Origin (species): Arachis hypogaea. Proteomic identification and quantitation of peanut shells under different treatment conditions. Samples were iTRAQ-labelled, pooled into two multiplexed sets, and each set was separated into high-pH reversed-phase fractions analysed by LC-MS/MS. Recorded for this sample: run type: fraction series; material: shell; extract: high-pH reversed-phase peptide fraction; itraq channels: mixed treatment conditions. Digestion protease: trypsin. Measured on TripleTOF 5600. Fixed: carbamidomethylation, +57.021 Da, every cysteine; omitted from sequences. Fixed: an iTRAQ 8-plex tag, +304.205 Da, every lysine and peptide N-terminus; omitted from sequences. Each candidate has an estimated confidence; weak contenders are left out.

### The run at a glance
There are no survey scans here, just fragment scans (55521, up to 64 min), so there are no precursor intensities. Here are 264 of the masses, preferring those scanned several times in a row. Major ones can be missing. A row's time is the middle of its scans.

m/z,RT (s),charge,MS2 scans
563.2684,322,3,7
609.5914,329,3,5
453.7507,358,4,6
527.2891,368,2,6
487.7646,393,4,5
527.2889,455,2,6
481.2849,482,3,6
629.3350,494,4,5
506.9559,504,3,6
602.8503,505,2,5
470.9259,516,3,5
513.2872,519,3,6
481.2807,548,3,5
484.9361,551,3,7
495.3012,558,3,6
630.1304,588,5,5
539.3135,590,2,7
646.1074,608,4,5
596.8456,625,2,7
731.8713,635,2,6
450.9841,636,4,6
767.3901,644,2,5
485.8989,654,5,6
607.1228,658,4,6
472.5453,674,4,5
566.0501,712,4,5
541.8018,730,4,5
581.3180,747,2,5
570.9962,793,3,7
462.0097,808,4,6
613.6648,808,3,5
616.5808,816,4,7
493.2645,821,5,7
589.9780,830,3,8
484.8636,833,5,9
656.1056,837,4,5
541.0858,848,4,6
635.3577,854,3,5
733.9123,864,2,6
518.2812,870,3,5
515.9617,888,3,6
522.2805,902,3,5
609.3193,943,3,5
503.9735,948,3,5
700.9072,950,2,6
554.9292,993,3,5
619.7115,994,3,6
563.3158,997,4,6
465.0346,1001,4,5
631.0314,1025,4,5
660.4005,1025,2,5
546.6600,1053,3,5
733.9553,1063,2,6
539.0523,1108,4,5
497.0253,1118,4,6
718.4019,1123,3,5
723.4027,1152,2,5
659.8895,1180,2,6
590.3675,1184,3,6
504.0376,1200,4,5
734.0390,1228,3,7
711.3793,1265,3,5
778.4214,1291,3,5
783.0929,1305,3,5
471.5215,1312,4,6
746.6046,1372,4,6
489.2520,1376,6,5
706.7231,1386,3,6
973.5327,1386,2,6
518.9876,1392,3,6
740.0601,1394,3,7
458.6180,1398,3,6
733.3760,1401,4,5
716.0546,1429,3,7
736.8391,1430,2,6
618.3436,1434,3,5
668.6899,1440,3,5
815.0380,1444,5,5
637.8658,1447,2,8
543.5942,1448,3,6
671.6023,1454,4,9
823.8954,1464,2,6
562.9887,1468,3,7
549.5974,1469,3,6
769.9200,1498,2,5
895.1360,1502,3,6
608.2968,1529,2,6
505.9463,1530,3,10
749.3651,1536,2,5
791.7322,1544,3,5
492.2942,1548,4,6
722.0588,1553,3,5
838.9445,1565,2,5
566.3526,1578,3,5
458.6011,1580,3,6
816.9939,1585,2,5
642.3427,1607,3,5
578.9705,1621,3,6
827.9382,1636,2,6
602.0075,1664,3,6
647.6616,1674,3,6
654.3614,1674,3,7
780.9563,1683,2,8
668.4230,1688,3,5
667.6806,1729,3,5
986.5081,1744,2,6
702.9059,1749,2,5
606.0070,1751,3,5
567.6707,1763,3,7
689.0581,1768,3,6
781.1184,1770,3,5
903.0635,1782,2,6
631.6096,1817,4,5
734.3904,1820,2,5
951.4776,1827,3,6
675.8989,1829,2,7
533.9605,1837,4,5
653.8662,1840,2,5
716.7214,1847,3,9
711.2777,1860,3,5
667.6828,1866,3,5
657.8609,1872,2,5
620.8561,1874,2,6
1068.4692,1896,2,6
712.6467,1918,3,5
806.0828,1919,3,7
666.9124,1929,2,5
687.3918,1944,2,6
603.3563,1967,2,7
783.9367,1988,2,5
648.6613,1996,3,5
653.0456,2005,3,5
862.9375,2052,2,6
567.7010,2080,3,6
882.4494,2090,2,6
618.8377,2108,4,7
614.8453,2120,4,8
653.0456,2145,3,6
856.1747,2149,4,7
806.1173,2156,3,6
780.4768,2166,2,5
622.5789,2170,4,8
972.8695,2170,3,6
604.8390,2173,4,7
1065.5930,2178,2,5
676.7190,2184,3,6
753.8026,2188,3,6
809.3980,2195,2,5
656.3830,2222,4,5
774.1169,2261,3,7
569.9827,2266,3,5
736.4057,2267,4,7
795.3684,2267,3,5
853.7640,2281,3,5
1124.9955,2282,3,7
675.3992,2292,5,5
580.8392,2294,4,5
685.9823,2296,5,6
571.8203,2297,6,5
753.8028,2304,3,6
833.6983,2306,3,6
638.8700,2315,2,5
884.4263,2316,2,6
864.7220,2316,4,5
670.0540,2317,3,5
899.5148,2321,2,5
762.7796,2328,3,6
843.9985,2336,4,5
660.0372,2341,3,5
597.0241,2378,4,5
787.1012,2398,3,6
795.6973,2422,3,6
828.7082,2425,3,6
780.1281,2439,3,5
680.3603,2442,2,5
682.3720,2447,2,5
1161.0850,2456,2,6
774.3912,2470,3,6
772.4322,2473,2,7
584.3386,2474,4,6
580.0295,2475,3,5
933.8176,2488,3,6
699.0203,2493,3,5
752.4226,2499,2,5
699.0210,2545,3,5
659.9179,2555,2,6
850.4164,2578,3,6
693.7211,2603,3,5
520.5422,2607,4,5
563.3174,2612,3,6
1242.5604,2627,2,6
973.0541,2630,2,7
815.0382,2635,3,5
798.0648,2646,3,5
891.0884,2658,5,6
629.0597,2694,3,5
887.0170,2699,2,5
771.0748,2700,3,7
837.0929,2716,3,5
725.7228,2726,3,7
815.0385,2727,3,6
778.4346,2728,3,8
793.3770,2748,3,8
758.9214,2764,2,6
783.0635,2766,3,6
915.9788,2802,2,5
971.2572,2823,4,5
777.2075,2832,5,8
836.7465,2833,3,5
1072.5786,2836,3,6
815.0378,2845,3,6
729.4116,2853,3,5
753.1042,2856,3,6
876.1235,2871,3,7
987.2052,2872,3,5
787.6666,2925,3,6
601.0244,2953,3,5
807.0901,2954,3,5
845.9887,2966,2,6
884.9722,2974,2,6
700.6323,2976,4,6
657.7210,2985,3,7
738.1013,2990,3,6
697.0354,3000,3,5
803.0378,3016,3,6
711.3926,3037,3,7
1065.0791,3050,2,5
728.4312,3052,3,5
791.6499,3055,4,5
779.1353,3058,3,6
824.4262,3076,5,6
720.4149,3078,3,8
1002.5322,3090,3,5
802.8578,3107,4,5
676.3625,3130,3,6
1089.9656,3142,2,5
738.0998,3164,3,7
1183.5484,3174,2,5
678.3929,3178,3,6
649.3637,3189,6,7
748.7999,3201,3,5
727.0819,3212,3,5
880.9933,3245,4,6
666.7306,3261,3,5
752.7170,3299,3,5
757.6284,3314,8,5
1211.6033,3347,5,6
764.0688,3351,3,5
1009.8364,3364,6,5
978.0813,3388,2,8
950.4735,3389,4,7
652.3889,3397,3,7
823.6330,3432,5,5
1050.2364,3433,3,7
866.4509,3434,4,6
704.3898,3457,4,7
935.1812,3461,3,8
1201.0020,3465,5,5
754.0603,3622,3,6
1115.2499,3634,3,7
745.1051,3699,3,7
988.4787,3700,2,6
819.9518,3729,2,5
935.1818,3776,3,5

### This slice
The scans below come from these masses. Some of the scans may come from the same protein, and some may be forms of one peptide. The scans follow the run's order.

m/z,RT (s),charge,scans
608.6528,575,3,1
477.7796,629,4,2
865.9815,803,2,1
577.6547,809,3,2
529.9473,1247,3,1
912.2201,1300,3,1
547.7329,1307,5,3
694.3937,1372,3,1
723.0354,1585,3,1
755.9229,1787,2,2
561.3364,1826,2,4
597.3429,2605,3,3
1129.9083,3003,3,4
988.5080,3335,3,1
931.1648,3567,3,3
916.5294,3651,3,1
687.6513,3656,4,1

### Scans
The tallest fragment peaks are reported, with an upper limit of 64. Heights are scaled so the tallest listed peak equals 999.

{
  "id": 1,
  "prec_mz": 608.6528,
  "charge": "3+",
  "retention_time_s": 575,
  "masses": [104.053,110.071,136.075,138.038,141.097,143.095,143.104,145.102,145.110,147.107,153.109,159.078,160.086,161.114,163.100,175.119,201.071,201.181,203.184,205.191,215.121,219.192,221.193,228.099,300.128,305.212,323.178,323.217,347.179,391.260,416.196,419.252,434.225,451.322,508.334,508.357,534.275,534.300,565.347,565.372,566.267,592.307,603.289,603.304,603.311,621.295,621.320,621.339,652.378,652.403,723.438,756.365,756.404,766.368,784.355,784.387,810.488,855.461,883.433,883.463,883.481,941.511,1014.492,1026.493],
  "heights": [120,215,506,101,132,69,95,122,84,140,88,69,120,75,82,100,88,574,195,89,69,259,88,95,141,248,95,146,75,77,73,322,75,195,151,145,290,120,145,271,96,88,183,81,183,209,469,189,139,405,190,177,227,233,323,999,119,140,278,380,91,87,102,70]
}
Putative peptide: NDSYVMSASGGK [99%]
From: CTLH domain-containing protein (Ahy_A02g006296, A0A445E9T9)
Peaks accounted for: M immonium (104.053) | Y immonium (136.075) | internal SA (159.078) | tag ion (305.212) | a1 (391.260) | b1 (419.252) | y1 (451.322) | y2 (508.334) | b2 (534.275) | y3 (565.372) | b3-18 (603.304) | b3 (621.320) | y4 (652.403) | y5 (723.438) | b4-18 (766.368) | b4 (784.387) | a5 (855.461) | b5 (883.433) | y7 (941.511) | b6 (1014.492)

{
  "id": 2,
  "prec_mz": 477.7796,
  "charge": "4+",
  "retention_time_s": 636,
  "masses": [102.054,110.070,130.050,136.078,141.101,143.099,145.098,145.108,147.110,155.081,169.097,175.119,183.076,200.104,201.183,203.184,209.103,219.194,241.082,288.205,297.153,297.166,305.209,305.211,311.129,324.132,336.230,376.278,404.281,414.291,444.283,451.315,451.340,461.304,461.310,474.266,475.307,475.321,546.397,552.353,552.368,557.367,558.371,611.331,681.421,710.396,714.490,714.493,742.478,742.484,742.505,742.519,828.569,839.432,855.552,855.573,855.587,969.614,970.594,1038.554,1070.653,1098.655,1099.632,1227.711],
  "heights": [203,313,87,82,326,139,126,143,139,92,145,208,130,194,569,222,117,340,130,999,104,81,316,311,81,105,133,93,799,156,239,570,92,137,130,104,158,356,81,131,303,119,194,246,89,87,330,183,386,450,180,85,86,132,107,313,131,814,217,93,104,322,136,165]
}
Putative peptide: RIPAINEEETK [99%]
From: Isomerase (Ahy_A02g005207, A0A445E614)
Peaks accounted for: E immonium (102.054) | tag ion (305.211) | b3^2 (336.230) | y1 (451.315) | b1 (461.310) | a2 (546.397) | y2 (552.368) | b2-17 (557.367) | y3 (681.421) | a4 (714.493) | b4 (742.484) | b5 (855.573) | b6 (969.614) | b7 (1098.655) | b8 (1227.711)
Likely co-fragmented peptide: VATPAQAQEVHADLR (4+), giving y1 (175.119) | y2 (288.205) | y4 (474.266) | b2 (475.321) | y5 (611.331) | y6 (710.396) | y7 (839.432)

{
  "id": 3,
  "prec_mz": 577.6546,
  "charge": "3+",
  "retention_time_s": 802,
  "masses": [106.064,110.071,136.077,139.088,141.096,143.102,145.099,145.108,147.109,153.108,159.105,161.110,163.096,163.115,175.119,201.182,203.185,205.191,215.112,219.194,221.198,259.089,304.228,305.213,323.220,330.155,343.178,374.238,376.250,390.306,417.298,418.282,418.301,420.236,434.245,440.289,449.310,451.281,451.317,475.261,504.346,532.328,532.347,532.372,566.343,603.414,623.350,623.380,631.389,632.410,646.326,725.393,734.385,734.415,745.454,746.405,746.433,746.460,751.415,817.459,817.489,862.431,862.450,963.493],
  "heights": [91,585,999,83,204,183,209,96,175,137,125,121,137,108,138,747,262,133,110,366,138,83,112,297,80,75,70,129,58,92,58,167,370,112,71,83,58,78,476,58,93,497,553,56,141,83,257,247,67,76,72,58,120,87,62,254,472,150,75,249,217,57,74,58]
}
Putative peptide: LNVDAYQGDK [99%]
From: Ricin B lectin domain-containing protein (Ahy_B06g084328, A0A444YRM3)
Peaks accounted for: Y immonium (136.077) | tag ion (305.213) | a1 (390.306) | b1 (418.301) | y1 (451.317) | a2 (504.346) | b2 (532.347) | y2 (566.343) | a3 (603.414) | y4-17 (734.385) | b4 (746.433) | y4 (751.415) | b5 (817.459) | b6-17 (963.493)

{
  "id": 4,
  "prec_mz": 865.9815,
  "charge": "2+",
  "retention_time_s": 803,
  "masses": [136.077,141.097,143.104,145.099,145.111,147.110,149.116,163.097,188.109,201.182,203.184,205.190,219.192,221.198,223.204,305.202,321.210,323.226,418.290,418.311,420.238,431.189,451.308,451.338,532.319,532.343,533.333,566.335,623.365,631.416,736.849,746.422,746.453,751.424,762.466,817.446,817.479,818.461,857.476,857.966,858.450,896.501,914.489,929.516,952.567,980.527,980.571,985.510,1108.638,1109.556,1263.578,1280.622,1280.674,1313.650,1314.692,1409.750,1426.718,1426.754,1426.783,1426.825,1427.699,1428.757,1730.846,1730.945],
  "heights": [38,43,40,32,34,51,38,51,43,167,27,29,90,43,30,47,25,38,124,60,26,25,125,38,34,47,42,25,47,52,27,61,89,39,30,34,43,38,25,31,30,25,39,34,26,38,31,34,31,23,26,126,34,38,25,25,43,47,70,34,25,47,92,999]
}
Same neutral mass as scan 3, at another charge and at about the same time. Recurring here: scan 3's b1, b2, b4, y1, y2 and y4.
Putative peptide: LNVDAYQGDK [99%]
From: Ricin B lectin domain-containing protein (Ahy_B06g084328, A0A444YRM3)
Peaks accounted for: Y immonium (136.077) | b1 (418.290) | y1 (451.308) | b2 (532.343) | y2 (566.335) | y3 (623.365) | b3 (631.416) | b4 (746.422) | y4 (751.424) | b5 (817.479) | precursor-17^2 (857.476) | y5 (914.489) | b6 (980.527) | y6 (985.510) | b9 (1280.622) | y9 (1313.650) | precursor (1730.945)

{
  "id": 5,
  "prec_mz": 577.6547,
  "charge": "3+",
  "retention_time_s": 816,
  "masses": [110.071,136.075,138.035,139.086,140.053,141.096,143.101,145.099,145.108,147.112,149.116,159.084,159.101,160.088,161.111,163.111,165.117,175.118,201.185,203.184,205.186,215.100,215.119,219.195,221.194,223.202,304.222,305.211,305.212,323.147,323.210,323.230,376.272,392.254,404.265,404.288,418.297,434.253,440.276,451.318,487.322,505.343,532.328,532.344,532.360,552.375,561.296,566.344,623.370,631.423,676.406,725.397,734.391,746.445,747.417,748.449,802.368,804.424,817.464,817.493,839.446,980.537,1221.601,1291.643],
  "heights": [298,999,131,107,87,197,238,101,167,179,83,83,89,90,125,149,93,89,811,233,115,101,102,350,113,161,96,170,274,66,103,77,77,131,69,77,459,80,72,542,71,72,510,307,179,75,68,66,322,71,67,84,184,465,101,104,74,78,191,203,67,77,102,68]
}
Same precursor as scan 3 and at about the same time. Recurring here: that scan's b1, b2, b4, b5, y1 and y2.
Putative peptide: LNVDAYQGDK [99%]
From: Ricin B lectin domain-containing protein (Ahy_B06g084328, A0A444YRM3)
Peaks accounted for: Y immonium (136.075) | tag ion (305.212) | b1 (418.297) | y1 (451.318) | b2 (532.344) | y2 (566.344) | y3 (623.370) | y4-17 (734.391) | b4 (746.445) | b5 (817.464) | b6 (980.537)

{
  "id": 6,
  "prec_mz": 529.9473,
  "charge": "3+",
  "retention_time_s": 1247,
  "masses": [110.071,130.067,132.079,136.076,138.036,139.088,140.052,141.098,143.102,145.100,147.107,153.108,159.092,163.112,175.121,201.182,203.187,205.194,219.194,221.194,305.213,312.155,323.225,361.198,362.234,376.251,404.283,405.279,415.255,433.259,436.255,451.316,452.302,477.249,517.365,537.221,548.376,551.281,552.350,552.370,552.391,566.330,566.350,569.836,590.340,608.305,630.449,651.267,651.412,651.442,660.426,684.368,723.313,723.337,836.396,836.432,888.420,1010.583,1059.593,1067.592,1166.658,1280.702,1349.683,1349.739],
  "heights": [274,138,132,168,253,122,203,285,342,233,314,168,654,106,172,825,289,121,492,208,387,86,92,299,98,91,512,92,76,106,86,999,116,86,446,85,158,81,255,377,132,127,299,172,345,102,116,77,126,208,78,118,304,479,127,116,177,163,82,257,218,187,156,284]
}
Putative peptide: MDGDLWDK [99%]
From: a variant or close relative of Clathrin heavy chain (Ahy_A07g031850, A0A445C5B9)
Peaks accounted for: W immonium (159.092) | tag ion (305.213) | y4^2 (433.259) | b1 (436.255) | y1 (451.316) | b2 (551.281) | y2 (566.350) | b3 (608.305) | b4 (723.337)

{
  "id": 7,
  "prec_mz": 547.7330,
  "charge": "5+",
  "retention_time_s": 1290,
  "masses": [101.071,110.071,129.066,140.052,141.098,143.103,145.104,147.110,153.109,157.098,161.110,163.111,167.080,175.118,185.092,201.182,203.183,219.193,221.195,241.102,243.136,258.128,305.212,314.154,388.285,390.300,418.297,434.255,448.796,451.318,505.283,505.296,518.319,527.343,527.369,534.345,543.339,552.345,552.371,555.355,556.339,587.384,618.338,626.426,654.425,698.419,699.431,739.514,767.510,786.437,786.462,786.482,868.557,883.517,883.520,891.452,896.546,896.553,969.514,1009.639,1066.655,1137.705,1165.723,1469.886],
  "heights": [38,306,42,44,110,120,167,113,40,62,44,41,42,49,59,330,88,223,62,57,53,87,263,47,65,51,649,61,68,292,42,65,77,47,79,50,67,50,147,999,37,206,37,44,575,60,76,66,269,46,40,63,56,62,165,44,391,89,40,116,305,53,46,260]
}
Putative peptide: LHVIELGAQPGKPSFTK [99%]
From: Clathrin heavy chain (Ahy_A07g031850, A0A445C5B9)
Peaks accounted for: Q immonium (101.071) | H immonium (110.071) | internal GA (129.066) | internal PS-28 (157.098) | internal PS-18 (167.080) | internal PS (185.092) | internal IE (243.136) | tag ion (305.212) | a1 (390.300) | b1 (418.297) | y1 (451.318) | a2 (527.369) | y2 (552.371) | b2 (555.355) | internal PGK (587.384) | a3 (626.426) | b3 (654.425) | y3 (699.431) | a4 (739.514) | b4 (767.510) | y4 (786.462) | a5 (868.557) | y5 (883.520) | b5 (896.553) | b6 (1009.639) | b7 (1066.655) | b8 (1137.705) | y8 (1469.886)

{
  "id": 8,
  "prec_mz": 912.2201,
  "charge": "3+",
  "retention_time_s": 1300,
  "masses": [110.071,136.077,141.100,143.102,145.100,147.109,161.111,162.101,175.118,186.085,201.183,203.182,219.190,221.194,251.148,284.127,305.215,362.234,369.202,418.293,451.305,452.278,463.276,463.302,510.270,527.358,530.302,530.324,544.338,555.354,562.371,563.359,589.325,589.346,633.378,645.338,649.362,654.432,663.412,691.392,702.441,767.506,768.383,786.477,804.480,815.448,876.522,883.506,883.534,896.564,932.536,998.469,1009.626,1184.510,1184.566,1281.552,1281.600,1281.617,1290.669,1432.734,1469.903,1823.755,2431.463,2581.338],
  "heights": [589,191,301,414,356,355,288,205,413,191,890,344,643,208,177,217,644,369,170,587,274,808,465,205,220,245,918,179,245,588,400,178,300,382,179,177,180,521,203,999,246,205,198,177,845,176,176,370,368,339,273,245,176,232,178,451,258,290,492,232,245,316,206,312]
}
The same neutral mass as scan 7, at another charge and at about the same time. Recurring here: scan 7's b2, b3, b4, b5, b6, y4, y5 and y8.
Putative peptide: LHVIELGAQPGKPSFTK [99%]
From: Clathrin heavy chain (Ahy_A07g031850, A0A445C5B9)
Peaks accounted for: H immonium (110.071) | b1 (418.293) | a2 (527.358) | b2 (555.354) | b9^2 (633.378) | b3 (654.432) | b4 (767.506) | y4 (786.477) | y5 (883.506) | b5 (896.564) | b6 (1009.626) | y8 (1469.903)

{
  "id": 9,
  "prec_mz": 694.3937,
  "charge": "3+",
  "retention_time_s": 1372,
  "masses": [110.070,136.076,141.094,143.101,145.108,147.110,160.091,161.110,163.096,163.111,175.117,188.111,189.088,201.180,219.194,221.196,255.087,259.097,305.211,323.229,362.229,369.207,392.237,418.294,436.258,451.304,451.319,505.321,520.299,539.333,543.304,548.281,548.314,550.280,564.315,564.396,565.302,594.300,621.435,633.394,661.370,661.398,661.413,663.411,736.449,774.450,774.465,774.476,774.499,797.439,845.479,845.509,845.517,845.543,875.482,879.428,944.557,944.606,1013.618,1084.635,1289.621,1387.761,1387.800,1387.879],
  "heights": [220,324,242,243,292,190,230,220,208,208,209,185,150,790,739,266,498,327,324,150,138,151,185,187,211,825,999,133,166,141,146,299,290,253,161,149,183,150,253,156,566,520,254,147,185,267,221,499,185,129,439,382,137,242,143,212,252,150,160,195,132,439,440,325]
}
Putative peptide: DGALLAVSANEN[Deamidated]GIK [95%]
From: CTLH domain-containing protein (Ahy_A02g006296, A0A445E9T9)
Peaks accounted for: tag ion (305.211) | y1 (451.319) | a3 (520.299) | y2 (564.396) | y3 (621.435) | b4 (661.370) | y4 (736.449) | b5 (774.465) | b6 (845.509) | b7 (944.557) | b9-18 (1084.635)

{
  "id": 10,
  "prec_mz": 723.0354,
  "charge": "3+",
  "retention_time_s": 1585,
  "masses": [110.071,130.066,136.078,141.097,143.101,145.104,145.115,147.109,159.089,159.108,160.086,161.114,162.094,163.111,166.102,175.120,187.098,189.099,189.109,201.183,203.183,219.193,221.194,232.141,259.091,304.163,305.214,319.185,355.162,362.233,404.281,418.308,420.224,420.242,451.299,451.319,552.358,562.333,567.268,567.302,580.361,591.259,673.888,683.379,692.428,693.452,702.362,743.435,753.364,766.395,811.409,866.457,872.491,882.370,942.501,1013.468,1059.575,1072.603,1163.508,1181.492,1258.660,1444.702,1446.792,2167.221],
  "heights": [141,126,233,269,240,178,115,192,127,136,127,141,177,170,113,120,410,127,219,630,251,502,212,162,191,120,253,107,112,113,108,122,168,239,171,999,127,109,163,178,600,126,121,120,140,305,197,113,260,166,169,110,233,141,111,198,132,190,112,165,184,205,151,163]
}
Putative peptide: DM[Oxidation]WEETSFQLEK [99%]
From: phosphoribosylformylglycinamidine synthase (Ahy_A08g040231, A0A445BYL8)
Peaks accounted for: tag ion (305.214) | b1 (420.242) | y1 (451.319) | b2 (567.268) | y2 (580.361) | y3 (693.452) | b3 (753.364) | b7-18 (1181.492)

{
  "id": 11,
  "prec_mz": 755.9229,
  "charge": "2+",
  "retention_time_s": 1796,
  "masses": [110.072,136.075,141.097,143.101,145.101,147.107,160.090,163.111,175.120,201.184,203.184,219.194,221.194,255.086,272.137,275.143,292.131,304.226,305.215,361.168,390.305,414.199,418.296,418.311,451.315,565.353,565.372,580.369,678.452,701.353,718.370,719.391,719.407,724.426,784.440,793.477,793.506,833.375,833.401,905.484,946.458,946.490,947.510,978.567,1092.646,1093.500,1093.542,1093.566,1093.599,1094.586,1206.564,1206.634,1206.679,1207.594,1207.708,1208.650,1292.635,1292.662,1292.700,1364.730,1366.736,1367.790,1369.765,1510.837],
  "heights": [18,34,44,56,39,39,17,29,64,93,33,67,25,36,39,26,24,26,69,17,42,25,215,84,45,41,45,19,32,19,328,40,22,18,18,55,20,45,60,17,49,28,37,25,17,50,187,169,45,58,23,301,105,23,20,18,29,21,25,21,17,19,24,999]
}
Putative peptide: IFIDGQLMNR [99%]
From: phosphoribosylformylglycinamidine synthase (Ahy_A08g040231, A0A445BYL8)
Peaks accounted for: y1 (175.120) | y2-17 (272.137) | tag ion (305.215) | a1 (390.305) | internal IDGQ (414.199) | b1 (418.296) | b2 (565.372) | b3 (678.452) | y6-17 (701.353) | y6 (718.370) | b4 (793.477) | y7 (833.401) | y8 (946.490) | b6 (978.567) | y9 (1093.542) | precursor (1510.837)

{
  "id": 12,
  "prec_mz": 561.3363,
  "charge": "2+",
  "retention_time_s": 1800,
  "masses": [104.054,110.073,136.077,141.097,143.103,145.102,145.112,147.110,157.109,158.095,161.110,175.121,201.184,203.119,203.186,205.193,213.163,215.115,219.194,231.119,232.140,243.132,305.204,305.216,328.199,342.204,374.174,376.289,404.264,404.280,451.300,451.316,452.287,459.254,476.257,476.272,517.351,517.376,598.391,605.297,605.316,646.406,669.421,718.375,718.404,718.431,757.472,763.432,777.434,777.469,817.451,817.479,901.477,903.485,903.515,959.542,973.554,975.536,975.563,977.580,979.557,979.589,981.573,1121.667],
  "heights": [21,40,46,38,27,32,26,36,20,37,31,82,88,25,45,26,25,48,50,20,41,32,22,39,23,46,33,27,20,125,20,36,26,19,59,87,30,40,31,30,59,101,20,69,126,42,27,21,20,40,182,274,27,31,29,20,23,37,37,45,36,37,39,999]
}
Putative peptide: VLEMIGR [98%]
From: 26S proteasome non-ATPase regulatory subunit 4 homolog (Ahy_A01g003961, A0A445EUE2)
Peaks accounted for: M immonium (104.054) | y1-18 (157.109) | y1-17 (158.095) | y1 (175.121) | y2-17 (215.115) | y2 (232.140) | tag ion (305.216) | y3-17 (328.199) | internal LEM (374.174) | a1 (376.289) | b1 (404.280) | y4 (476.272) | y5 (605.316) | b3 (646.406) | y6 (718.404) | b4 (777.434) | precursor (1121.667)

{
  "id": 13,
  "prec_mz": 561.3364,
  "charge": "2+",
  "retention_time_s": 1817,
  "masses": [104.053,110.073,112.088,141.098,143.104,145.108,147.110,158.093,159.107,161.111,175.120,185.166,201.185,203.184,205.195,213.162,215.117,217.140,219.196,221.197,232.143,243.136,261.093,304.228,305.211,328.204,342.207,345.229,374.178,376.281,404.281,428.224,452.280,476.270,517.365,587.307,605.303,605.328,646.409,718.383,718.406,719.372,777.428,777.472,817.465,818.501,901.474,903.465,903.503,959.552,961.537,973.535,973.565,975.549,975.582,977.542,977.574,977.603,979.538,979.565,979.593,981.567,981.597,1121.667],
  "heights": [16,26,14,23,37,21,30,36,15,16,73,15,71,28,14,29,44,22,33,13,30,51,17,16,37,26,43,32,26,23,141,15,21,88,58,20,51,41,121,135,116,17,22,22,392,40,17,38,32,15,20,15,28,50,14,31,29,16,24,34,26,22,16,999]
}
The same precursor as scan 12 and at about the same time. The peaks in common include scan 12's b1, b3, y1, y2, y4 and y5.
Putative peptide: VLEMIGR [99%]
From: 26S proteasome non-ATPase regulatory subunit 4 homolog (Ahy_A01g003961, A0A445EUE2)
Peaks accounted for: M immonium (104.053) | R-17 immonium (112.088) | y1-17 (158.093) | y1 (175.120) | y2-17 (215.117) | y2 (232.143) | tag ion (305.211) | y3-17 (328.204) | y3 (345.229) | internal LEM (374.178) | a1 (376.281) | b1 (404.281) | y4 (476.270) | b2 (517.365) | y5-18 (587.307) | y5 (605.303) | b3 (646.409) | y6 (718.383) | precursor (1121.667)

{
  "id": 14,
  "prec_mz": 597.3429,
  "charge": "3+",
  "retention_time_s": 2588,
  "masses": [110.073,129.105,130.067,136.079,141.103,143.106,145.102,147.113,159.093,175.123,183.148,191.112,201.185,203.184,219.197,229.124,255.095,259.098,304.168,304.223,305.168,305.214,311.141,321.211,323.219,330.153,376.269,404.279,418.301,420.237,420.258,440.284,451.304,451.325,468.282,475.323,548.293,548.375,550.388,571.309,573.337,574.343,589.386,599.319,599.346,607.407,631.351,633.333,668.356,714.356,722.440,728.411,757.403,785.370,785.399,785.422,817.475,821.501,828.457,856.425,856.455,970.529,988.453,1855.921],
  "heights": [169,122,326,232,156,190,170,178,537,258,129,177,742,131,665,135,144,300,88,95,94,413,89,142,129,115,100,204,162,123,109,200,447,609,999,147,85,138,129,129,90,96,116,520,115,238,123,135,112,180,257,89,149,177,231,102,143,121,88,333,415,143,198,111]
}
Putative peptide: YMWAIVDGVK [99%]
From: DNA topoisomerase I (Ahy_B03g067547, A0A445A7E6)
Peaks accounted for: W immonium (159.093) | tag ion (305.214) | a1 (440.284) | y1 (451.325) | b1 (468.282) | y2 (550.388) | b2 (599.319) | y3 (607.407) | y4 (722.440) | a3 (757.403) | b3 (785.399) | y5 (821.501) | b4 (856.425)

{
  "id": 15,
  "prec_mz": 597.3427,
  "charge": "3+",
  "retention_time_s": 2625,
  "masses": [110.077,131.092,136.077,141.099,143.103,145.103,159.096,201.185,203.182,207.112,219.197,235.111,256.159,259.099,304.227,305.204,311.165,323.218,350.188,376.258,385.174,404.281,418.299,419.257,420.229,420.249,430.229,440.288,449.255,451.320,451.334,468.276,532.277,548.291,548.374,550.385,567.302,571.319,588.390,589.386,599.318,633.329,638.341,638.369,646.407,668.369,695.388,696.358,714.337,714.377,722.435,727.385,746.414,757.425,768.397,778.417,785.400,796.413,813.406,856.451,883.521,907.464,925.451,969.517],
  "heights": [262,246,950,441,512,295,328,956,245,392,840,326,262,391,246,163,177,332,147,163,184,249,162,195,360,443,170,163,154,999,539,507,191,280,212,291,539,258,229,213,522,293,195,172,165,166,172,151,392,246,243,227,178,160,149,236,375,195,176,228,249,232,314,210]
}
The same precursor as scan 14. The peaks in common include scan 14's b1, b2, b3, y1, y2 and y4.
Putative peptide: YMWAIVDGVK [99%]
From: DNA topoisomerase I (Ahy_B03g067547, A0A445A7E6)
Peaks accounted for: Y immonium (136.077) | y1 (451.320) | b1 (468.276) | y2 (550.385) | a2 (571.319) | b2 (599.318) | y4 (722.435) | b3 (785.400) | b5 (969.517)

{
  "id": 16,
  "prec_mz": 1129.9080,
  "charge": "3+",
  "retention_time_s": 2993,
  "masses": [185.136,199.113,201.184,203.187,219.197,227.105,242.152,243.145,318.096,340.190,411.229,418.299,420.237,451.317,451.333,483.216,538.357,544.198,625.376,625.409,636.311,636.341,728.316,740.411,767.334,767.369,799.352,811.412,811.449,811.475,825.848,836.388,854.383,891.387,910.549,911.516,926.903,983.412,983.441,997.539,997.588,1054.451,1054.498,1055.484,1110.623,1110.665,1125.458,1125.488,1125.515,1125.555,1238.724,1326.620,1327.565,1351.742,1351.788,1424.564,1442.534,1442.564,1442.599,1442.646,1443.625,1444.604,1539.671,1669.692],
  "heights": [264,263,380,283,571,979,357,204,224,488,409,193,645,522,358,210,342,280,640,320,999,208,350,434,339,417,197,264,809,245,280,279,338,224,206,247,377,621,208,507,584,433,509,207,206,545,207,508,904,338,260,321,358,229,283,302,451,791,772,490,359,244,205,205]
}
Putative peptide: DTDMSEAASDDPELALALQLSVADSSK [99%]
From: 26S proteasome non-ATPase regulatory subunit 4 homolog (Ahy_A01g003961, A0A445EUE2)
Peaks accounted for: internal SDD (318.096) | internal PEL (340.190) | b1 (420.237) | y1 (451.317) | y2 (538.357) | y3 (625.376) | b3 (636.311) | y4 (740.411) | b4 (767.369) | y5 (811.449) | b5-18 (836.388) | b5 (854.383) | b6 (983.441) | y7 (997.539) | b7 (1054.451) | y8 (1110.623) | b8 (1125.515) | b10 (1327.565) | y10 (1351.788) | b11-18 (1424.564) | b11 (1442.599) | b12 (1539.671)

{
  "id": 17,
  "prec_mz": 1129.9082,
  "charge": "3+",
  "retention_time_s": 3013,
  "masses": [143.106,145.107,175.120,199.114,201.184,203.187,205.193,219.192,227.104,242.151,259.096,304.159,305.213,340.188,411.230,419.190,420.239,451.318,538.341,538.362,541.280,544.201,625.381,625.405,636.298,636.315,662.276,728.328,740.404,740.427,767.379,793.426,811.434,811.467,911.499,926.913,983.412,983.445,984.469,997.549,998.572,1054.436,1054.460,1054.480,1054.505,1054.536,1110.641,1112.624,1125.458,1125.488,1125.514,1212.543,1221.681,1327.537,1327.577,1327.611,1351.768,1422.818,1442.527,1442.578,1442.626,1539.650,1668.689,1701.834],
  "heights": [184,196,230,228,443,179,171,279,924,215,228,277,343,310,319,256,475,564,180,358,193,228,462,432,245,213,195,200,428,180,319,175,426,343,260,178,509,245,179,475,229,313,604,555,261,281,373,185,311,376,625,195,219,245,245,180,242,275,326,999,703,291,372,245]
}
The same precursor as scan 16 and at about the same time. The peaks in common include that scan's b12, y1, y3, y4, y5, y7, y8 and y10.
Putative peptide: DTDMSEAASDDPELALALQLSVADSSK [99%]
From: 26S proteasome non-ATPase regulatory subunit 4 homolog (Ahy_A01g003961, A0A445EUE2)
Peaks accounted for: tag ion (305.213) | internal PEL (340.188) | b1 (420.239) | y1 (451.318) | y2 (538.341) | y3 (625.381) | b3 (636.315) | y4 (740.404) | y5-18 (793.426) | y5 (811.434) | b6 (983.445) | y7 (997.549) | b7 (1054.460) | y8 (1110.641) | b8 (1125.514) | b9 (1212.543) | y9-17 (1221.681) | b10 (1327.577) | y10 (1351.768) | y11 (1422.818) | b11 (1442.578) | b12 (1539.650) | b13 (1668.689)

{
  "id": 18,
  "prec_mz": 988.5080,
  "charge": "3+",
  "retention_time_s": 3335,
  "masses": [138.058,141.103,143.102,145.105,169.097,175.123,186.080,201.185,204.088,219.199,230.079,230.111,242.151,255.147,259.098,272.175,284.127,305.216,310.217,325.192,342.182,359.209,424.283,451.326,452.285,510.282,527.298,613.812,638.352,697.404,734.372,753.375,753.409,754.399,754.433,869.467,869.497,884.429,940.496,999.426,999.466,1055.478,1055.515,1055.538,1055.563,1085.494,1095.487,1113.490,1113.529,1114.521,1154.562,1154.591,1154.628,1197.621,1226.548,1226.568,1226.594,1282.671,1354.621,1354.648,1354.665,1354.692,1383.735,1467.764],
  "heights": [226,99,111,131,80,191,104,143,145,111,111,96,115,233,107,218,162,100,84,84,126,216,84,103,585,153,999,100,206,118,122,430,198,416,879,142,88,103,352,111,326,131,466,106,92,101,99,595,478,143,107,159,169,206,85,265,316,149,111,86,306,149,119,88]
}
Putative peptide: FWDMDNIQLLTQVDADGGLPASPR [99%]
From: CTLH domain-containing protein (Ahy_A02g006296, A0A445E9T9)
Peaks accounted for: internal PA-28 (141.103) | internal PA (169.097) | y1 (175.123) | internal DN (230.079) | internal IQ (242.151) | y2-17 (255.147) | y2 (272.175) | tag ion (305.216) | internal GGLP (325.192) | y3-17 (342.182) | y3 (359.209) | a1 (424.283) | b1 (452.285) | y5 (527.298) | y7 (697.404) | b3 (753.409) | y8 (754.433) | y17^2 (869.467) | b4 (884.429) | y10 (940.496) | b5 (999.466) | y11 (1055.515) | b6-18 (1095.487) | b6 (1113.490) | y22-18^2 (1154.562) | y12 (1154.591) | b7 (1226.594) | y13 (1282.671) | b8 (1354.648) | b9 (1467.764)

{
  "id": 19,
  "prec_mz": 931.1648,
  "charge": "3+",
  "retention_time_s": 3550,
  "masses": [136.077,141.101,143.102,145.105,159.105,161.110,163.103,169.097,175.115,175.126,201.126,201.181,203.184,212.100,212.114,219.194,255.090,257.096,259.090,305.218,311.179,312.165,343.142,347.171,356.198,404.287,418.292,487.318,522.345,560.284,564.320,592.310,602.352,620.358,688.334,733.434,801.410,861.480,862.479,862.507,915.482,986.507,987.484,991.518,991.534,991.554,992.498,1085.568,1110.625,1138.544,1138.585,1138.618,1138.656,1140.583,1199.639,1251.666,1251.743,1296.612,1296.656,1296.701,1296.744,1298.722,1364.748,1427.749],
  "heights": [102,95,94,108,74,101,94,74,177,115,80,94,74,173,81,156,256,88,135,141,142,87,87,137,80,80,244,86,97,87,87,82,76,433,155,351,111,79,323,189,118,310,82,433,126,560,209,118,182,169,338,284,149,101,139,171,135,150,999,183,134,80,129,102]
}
Putative peptide: LSDIEEFILMPNVANLQNVGDR [99%]
From: Clathrin heavy chain (Ahy_A07g031850, A0A445C5B9)
Peaks accounted for: y1 (175.115) | internal PN (212.100) | internal EE (259.090) | internal MPN (343.142) | y3 (347.171) | b1 (418.292) | b2-18 (487.318) | y5 (560.284) | b3-18 (602.352) | b3 (620.358) | y6 (688.334) | b4 (733.434) | y7 (801.410) | b5 (862.479) | y8 (915.482) | y9 (986.507) | b6 (991.518) | y10 (1085.568) | b7 (1138.585) | b8 (1251.666) | y12 (1296.656) | b9 (1364.748)

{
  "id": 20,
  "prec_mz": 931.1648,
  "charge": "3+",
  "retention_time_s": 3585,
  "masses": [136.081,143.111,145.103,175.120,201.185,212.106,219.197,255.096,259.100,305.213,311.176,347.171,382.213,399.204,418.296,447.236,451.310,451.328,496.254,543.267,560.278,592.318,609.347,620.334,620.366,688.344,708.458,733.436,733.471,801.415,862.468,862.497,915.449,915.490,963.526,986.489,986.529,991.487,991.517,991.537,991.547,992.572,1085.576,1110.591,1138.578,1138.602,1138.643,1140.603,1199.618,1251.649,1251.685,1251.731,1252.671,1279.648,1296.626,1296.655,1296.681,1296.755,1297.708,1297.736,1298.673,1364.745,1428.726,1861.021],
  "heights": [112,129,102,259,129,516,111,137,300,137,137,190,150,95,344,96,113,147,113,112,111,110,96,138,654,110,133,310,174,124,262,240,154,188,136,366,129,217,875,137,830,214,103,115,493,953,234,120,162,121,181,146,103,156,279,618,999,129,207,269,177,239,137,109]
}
The same precursor as scan 19. The peaks in common include scan 19's y1, y3, y5, y6, y7, y9, y10 and y12.
Putative peptide: LSDIEEFILMPNVANLQNVGDR [99%]
From: Clathrin heavy chain (Ahy_A07g031850, A0A445C5B9)
Peaks accounted for: y1 (175.120) | tag ion (305.213) | y3 (347.171) | b1 (418.296) | internal PNVAN (496.254) | y5 (560.278) | b3 (620.366) | y6 (688.344) | b4 (733.436) | y7 (801.415) | b5 (862.468) | y8 (915.449) | a6 (963.526) | y9 (986.489) | b6 (991.517) | y10 (1085.576) | a7 (1110.591) | b7 (1138.602) | y11 (1199.618) | b8 (1251.685) | y12-17 (1279.648) | y12 (1296.655) | b9 (1364.745)

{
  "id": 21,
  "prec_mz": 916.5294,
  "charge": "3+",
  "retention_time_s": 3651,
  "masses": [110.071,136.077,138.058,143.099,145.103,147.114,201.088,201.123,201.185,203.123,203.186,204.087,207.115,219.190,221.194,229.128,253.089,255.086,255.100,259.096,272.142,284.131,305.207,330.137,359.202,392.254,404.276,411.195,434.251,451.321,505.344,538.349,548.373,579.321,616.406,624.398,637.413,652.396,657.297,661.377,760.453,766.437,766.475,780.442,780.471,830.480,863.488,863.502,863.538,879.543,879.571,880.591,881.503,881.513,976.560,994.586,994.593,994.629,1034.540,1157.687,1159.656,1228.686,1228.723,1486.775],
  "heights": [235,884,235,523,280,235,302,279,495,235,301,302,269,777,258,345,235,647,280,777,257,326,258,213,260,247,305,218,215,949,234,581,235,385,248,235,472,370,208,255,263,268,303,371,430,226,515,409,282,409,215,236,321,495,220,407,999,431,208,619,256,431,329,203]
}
Putative peptide: SLFQTLYAEELGLVIEVSK [99%]
From: phosphoribosylformylglycinamidine synthase (Ahy_A08g040231, A0A445BYL8)
Peaks accounted for: Y immonium (136.077) | y1 (451.321) | y2 (538.349) | a3 (624.398) | y3 (637.413) | b3 (652.396) | y11^2 (760.453) | b5-18 (863.488) | y5 (879.543) | b5 (881.503) | b6 (994.586) | b8 (1228.686) | b10 (1486.775)

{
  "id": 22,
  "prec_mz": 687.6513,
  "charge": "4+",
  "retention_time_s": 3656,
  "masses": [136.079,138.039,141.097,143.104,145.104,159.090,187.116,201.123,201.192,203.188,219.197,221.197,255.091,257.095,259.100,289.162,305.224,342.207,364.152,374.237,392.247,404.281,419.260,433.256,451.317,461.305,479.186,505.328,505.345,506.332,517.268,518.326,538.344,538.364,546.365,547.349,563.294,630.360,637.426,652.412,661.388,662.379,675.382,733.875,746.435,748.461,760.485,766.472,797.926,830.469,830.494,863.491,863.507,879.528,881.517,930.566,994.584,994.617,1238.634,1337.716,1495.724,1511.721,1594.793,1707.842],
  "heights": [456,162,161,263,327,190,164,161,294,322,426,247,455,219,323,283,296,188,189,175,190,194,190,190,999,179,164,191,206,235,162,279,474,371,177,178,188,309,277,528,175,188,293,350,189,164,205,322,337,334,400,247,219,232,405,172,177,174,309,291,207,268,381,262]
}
The same neutral mass as scan 21, in a different charge state and at about the same time. Recurring here: that scan's b5, b6, y1, y2, y3 and y5.
Putative peptide: SLFQTLYAEELGLVIEVSK [99%]
From: phosphoribosylformylglycinamidine synthase (Ahy_A08g040231, A0A445BYL8)
Peaks accounted for: internal YAE (364.152) | b1 (392.247) | y1 (451.317) | b2 (505.328) | y2 (538.344) | y3 (637.426) | y4-18 (748.461) | y4 (766.472) | b5-18 (863.491) | y5 (879.528) | b5 (881.517) | b6 (994.584)

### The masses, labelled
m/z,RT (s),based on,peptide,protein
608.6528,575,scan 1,NDSYVMSASGGK,CTLH domain-containing protein (A0A445E9T9)
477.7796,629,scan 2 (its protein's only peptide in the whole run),RIPAINEEETK,Isomerase (A0A445E614) (rests on one peptide)
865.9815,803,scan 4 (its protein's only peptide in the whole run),LNVDAYQGDK,Ricin B lectin domain-containing protein (A0A444YRM3) (rests on one peptide)
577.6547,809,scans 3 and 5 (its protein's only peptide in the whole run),LNVDAYQGDK,Ricin B lectin domain-containing protein (A0A444YRM3) (rests on one peptide)
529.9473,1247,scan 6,MDGDLWDK,a variant or close relative of Clathrin heavy chain (A0A445C5B9)
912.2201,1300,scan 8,LHVIELGAQPGKPSFTK,Clathrin heavy chain (A0A445C5B9)
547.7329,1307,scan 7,LHVIELGAQPGKPSFTK,Clathrin heavy chain (A0A445C5B9)
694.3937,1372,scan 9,DGALLAVSANEN[Deamidated]GIK,CTLH domain-containing protein (A0A445E9T9)
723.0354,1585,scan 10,DM[Oxidation]WEETSFQLEK,phosphoribosylformylglycinamidine synthase (A0A445BYL8)
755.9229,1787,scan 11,IFIDGQLMNR,phosphoribosylformylglycinamidine synthase (A0A445BYL8)
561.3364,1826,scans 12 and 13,VLEMIGR,26S proteasome non-ATPase regulatory subunit 4 homolog (A0A445EUE2)
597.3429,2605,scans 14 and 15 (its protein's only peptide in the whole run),YMWAIVDGVK,DNA topoisomerase I (A0A445A7E6) (rests on one peptide)
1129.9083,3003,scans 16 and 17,DTDMSEAASDDPELALALQLSVADSSK,26S proteasome non-ATPase regulatory subunit 4 homolog (A0A445EUE2)
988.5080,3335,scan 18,FWDMDNIQLLTQVDADGGLPASPR,CTLH domain-containing protein (A0A445E9T9)
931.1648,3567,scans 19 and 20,LSDIEEFILMPNVANLQNVGDR,Clathrin heavy chain (A0A445C5B9)
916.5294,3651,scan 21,SLFQTLYAEELGLVIEVSK,phosphoribosylformylglycinamidine synthase (A0A445BYL8)
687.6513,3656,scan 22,SLFQTLYAEELGLVIEVSK,phosphoribosylformylglycinamidine synthase (A0A445BYL8)

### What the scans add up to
- Scans 1, 9 and 18: 3 peptides of CTLH domain-containing protein (Ahy_A02g006296, A0A445E9T9). These scans cover residues 742-765, 771-785 and 969-980 of its 1252 residues.
- Scans 6, 7, 8, 19 and 20: 3 peptides of Clathrin heavy chain (Ahy_A07g031850, A0A445C5B9) or of its close relatives.
- Scans 10, 11, 21 and 22: 3 peptides of phosphoribosylformylglycinamidine synthase (Ahy_A08g040231, A0A445BYL8). These scans cover residues 365-374, 1059-1077 and 1125-1136 of its 1448 residues.
- Scans 12, 13, 16 and 17: 2 peptides of 26S proteasome non-ATPase regulatory subunit 4 homolog (Ahy_A01g003961, A0A445EUE2). These scans cover residues 124-130 and 316-342 of its 406 residues.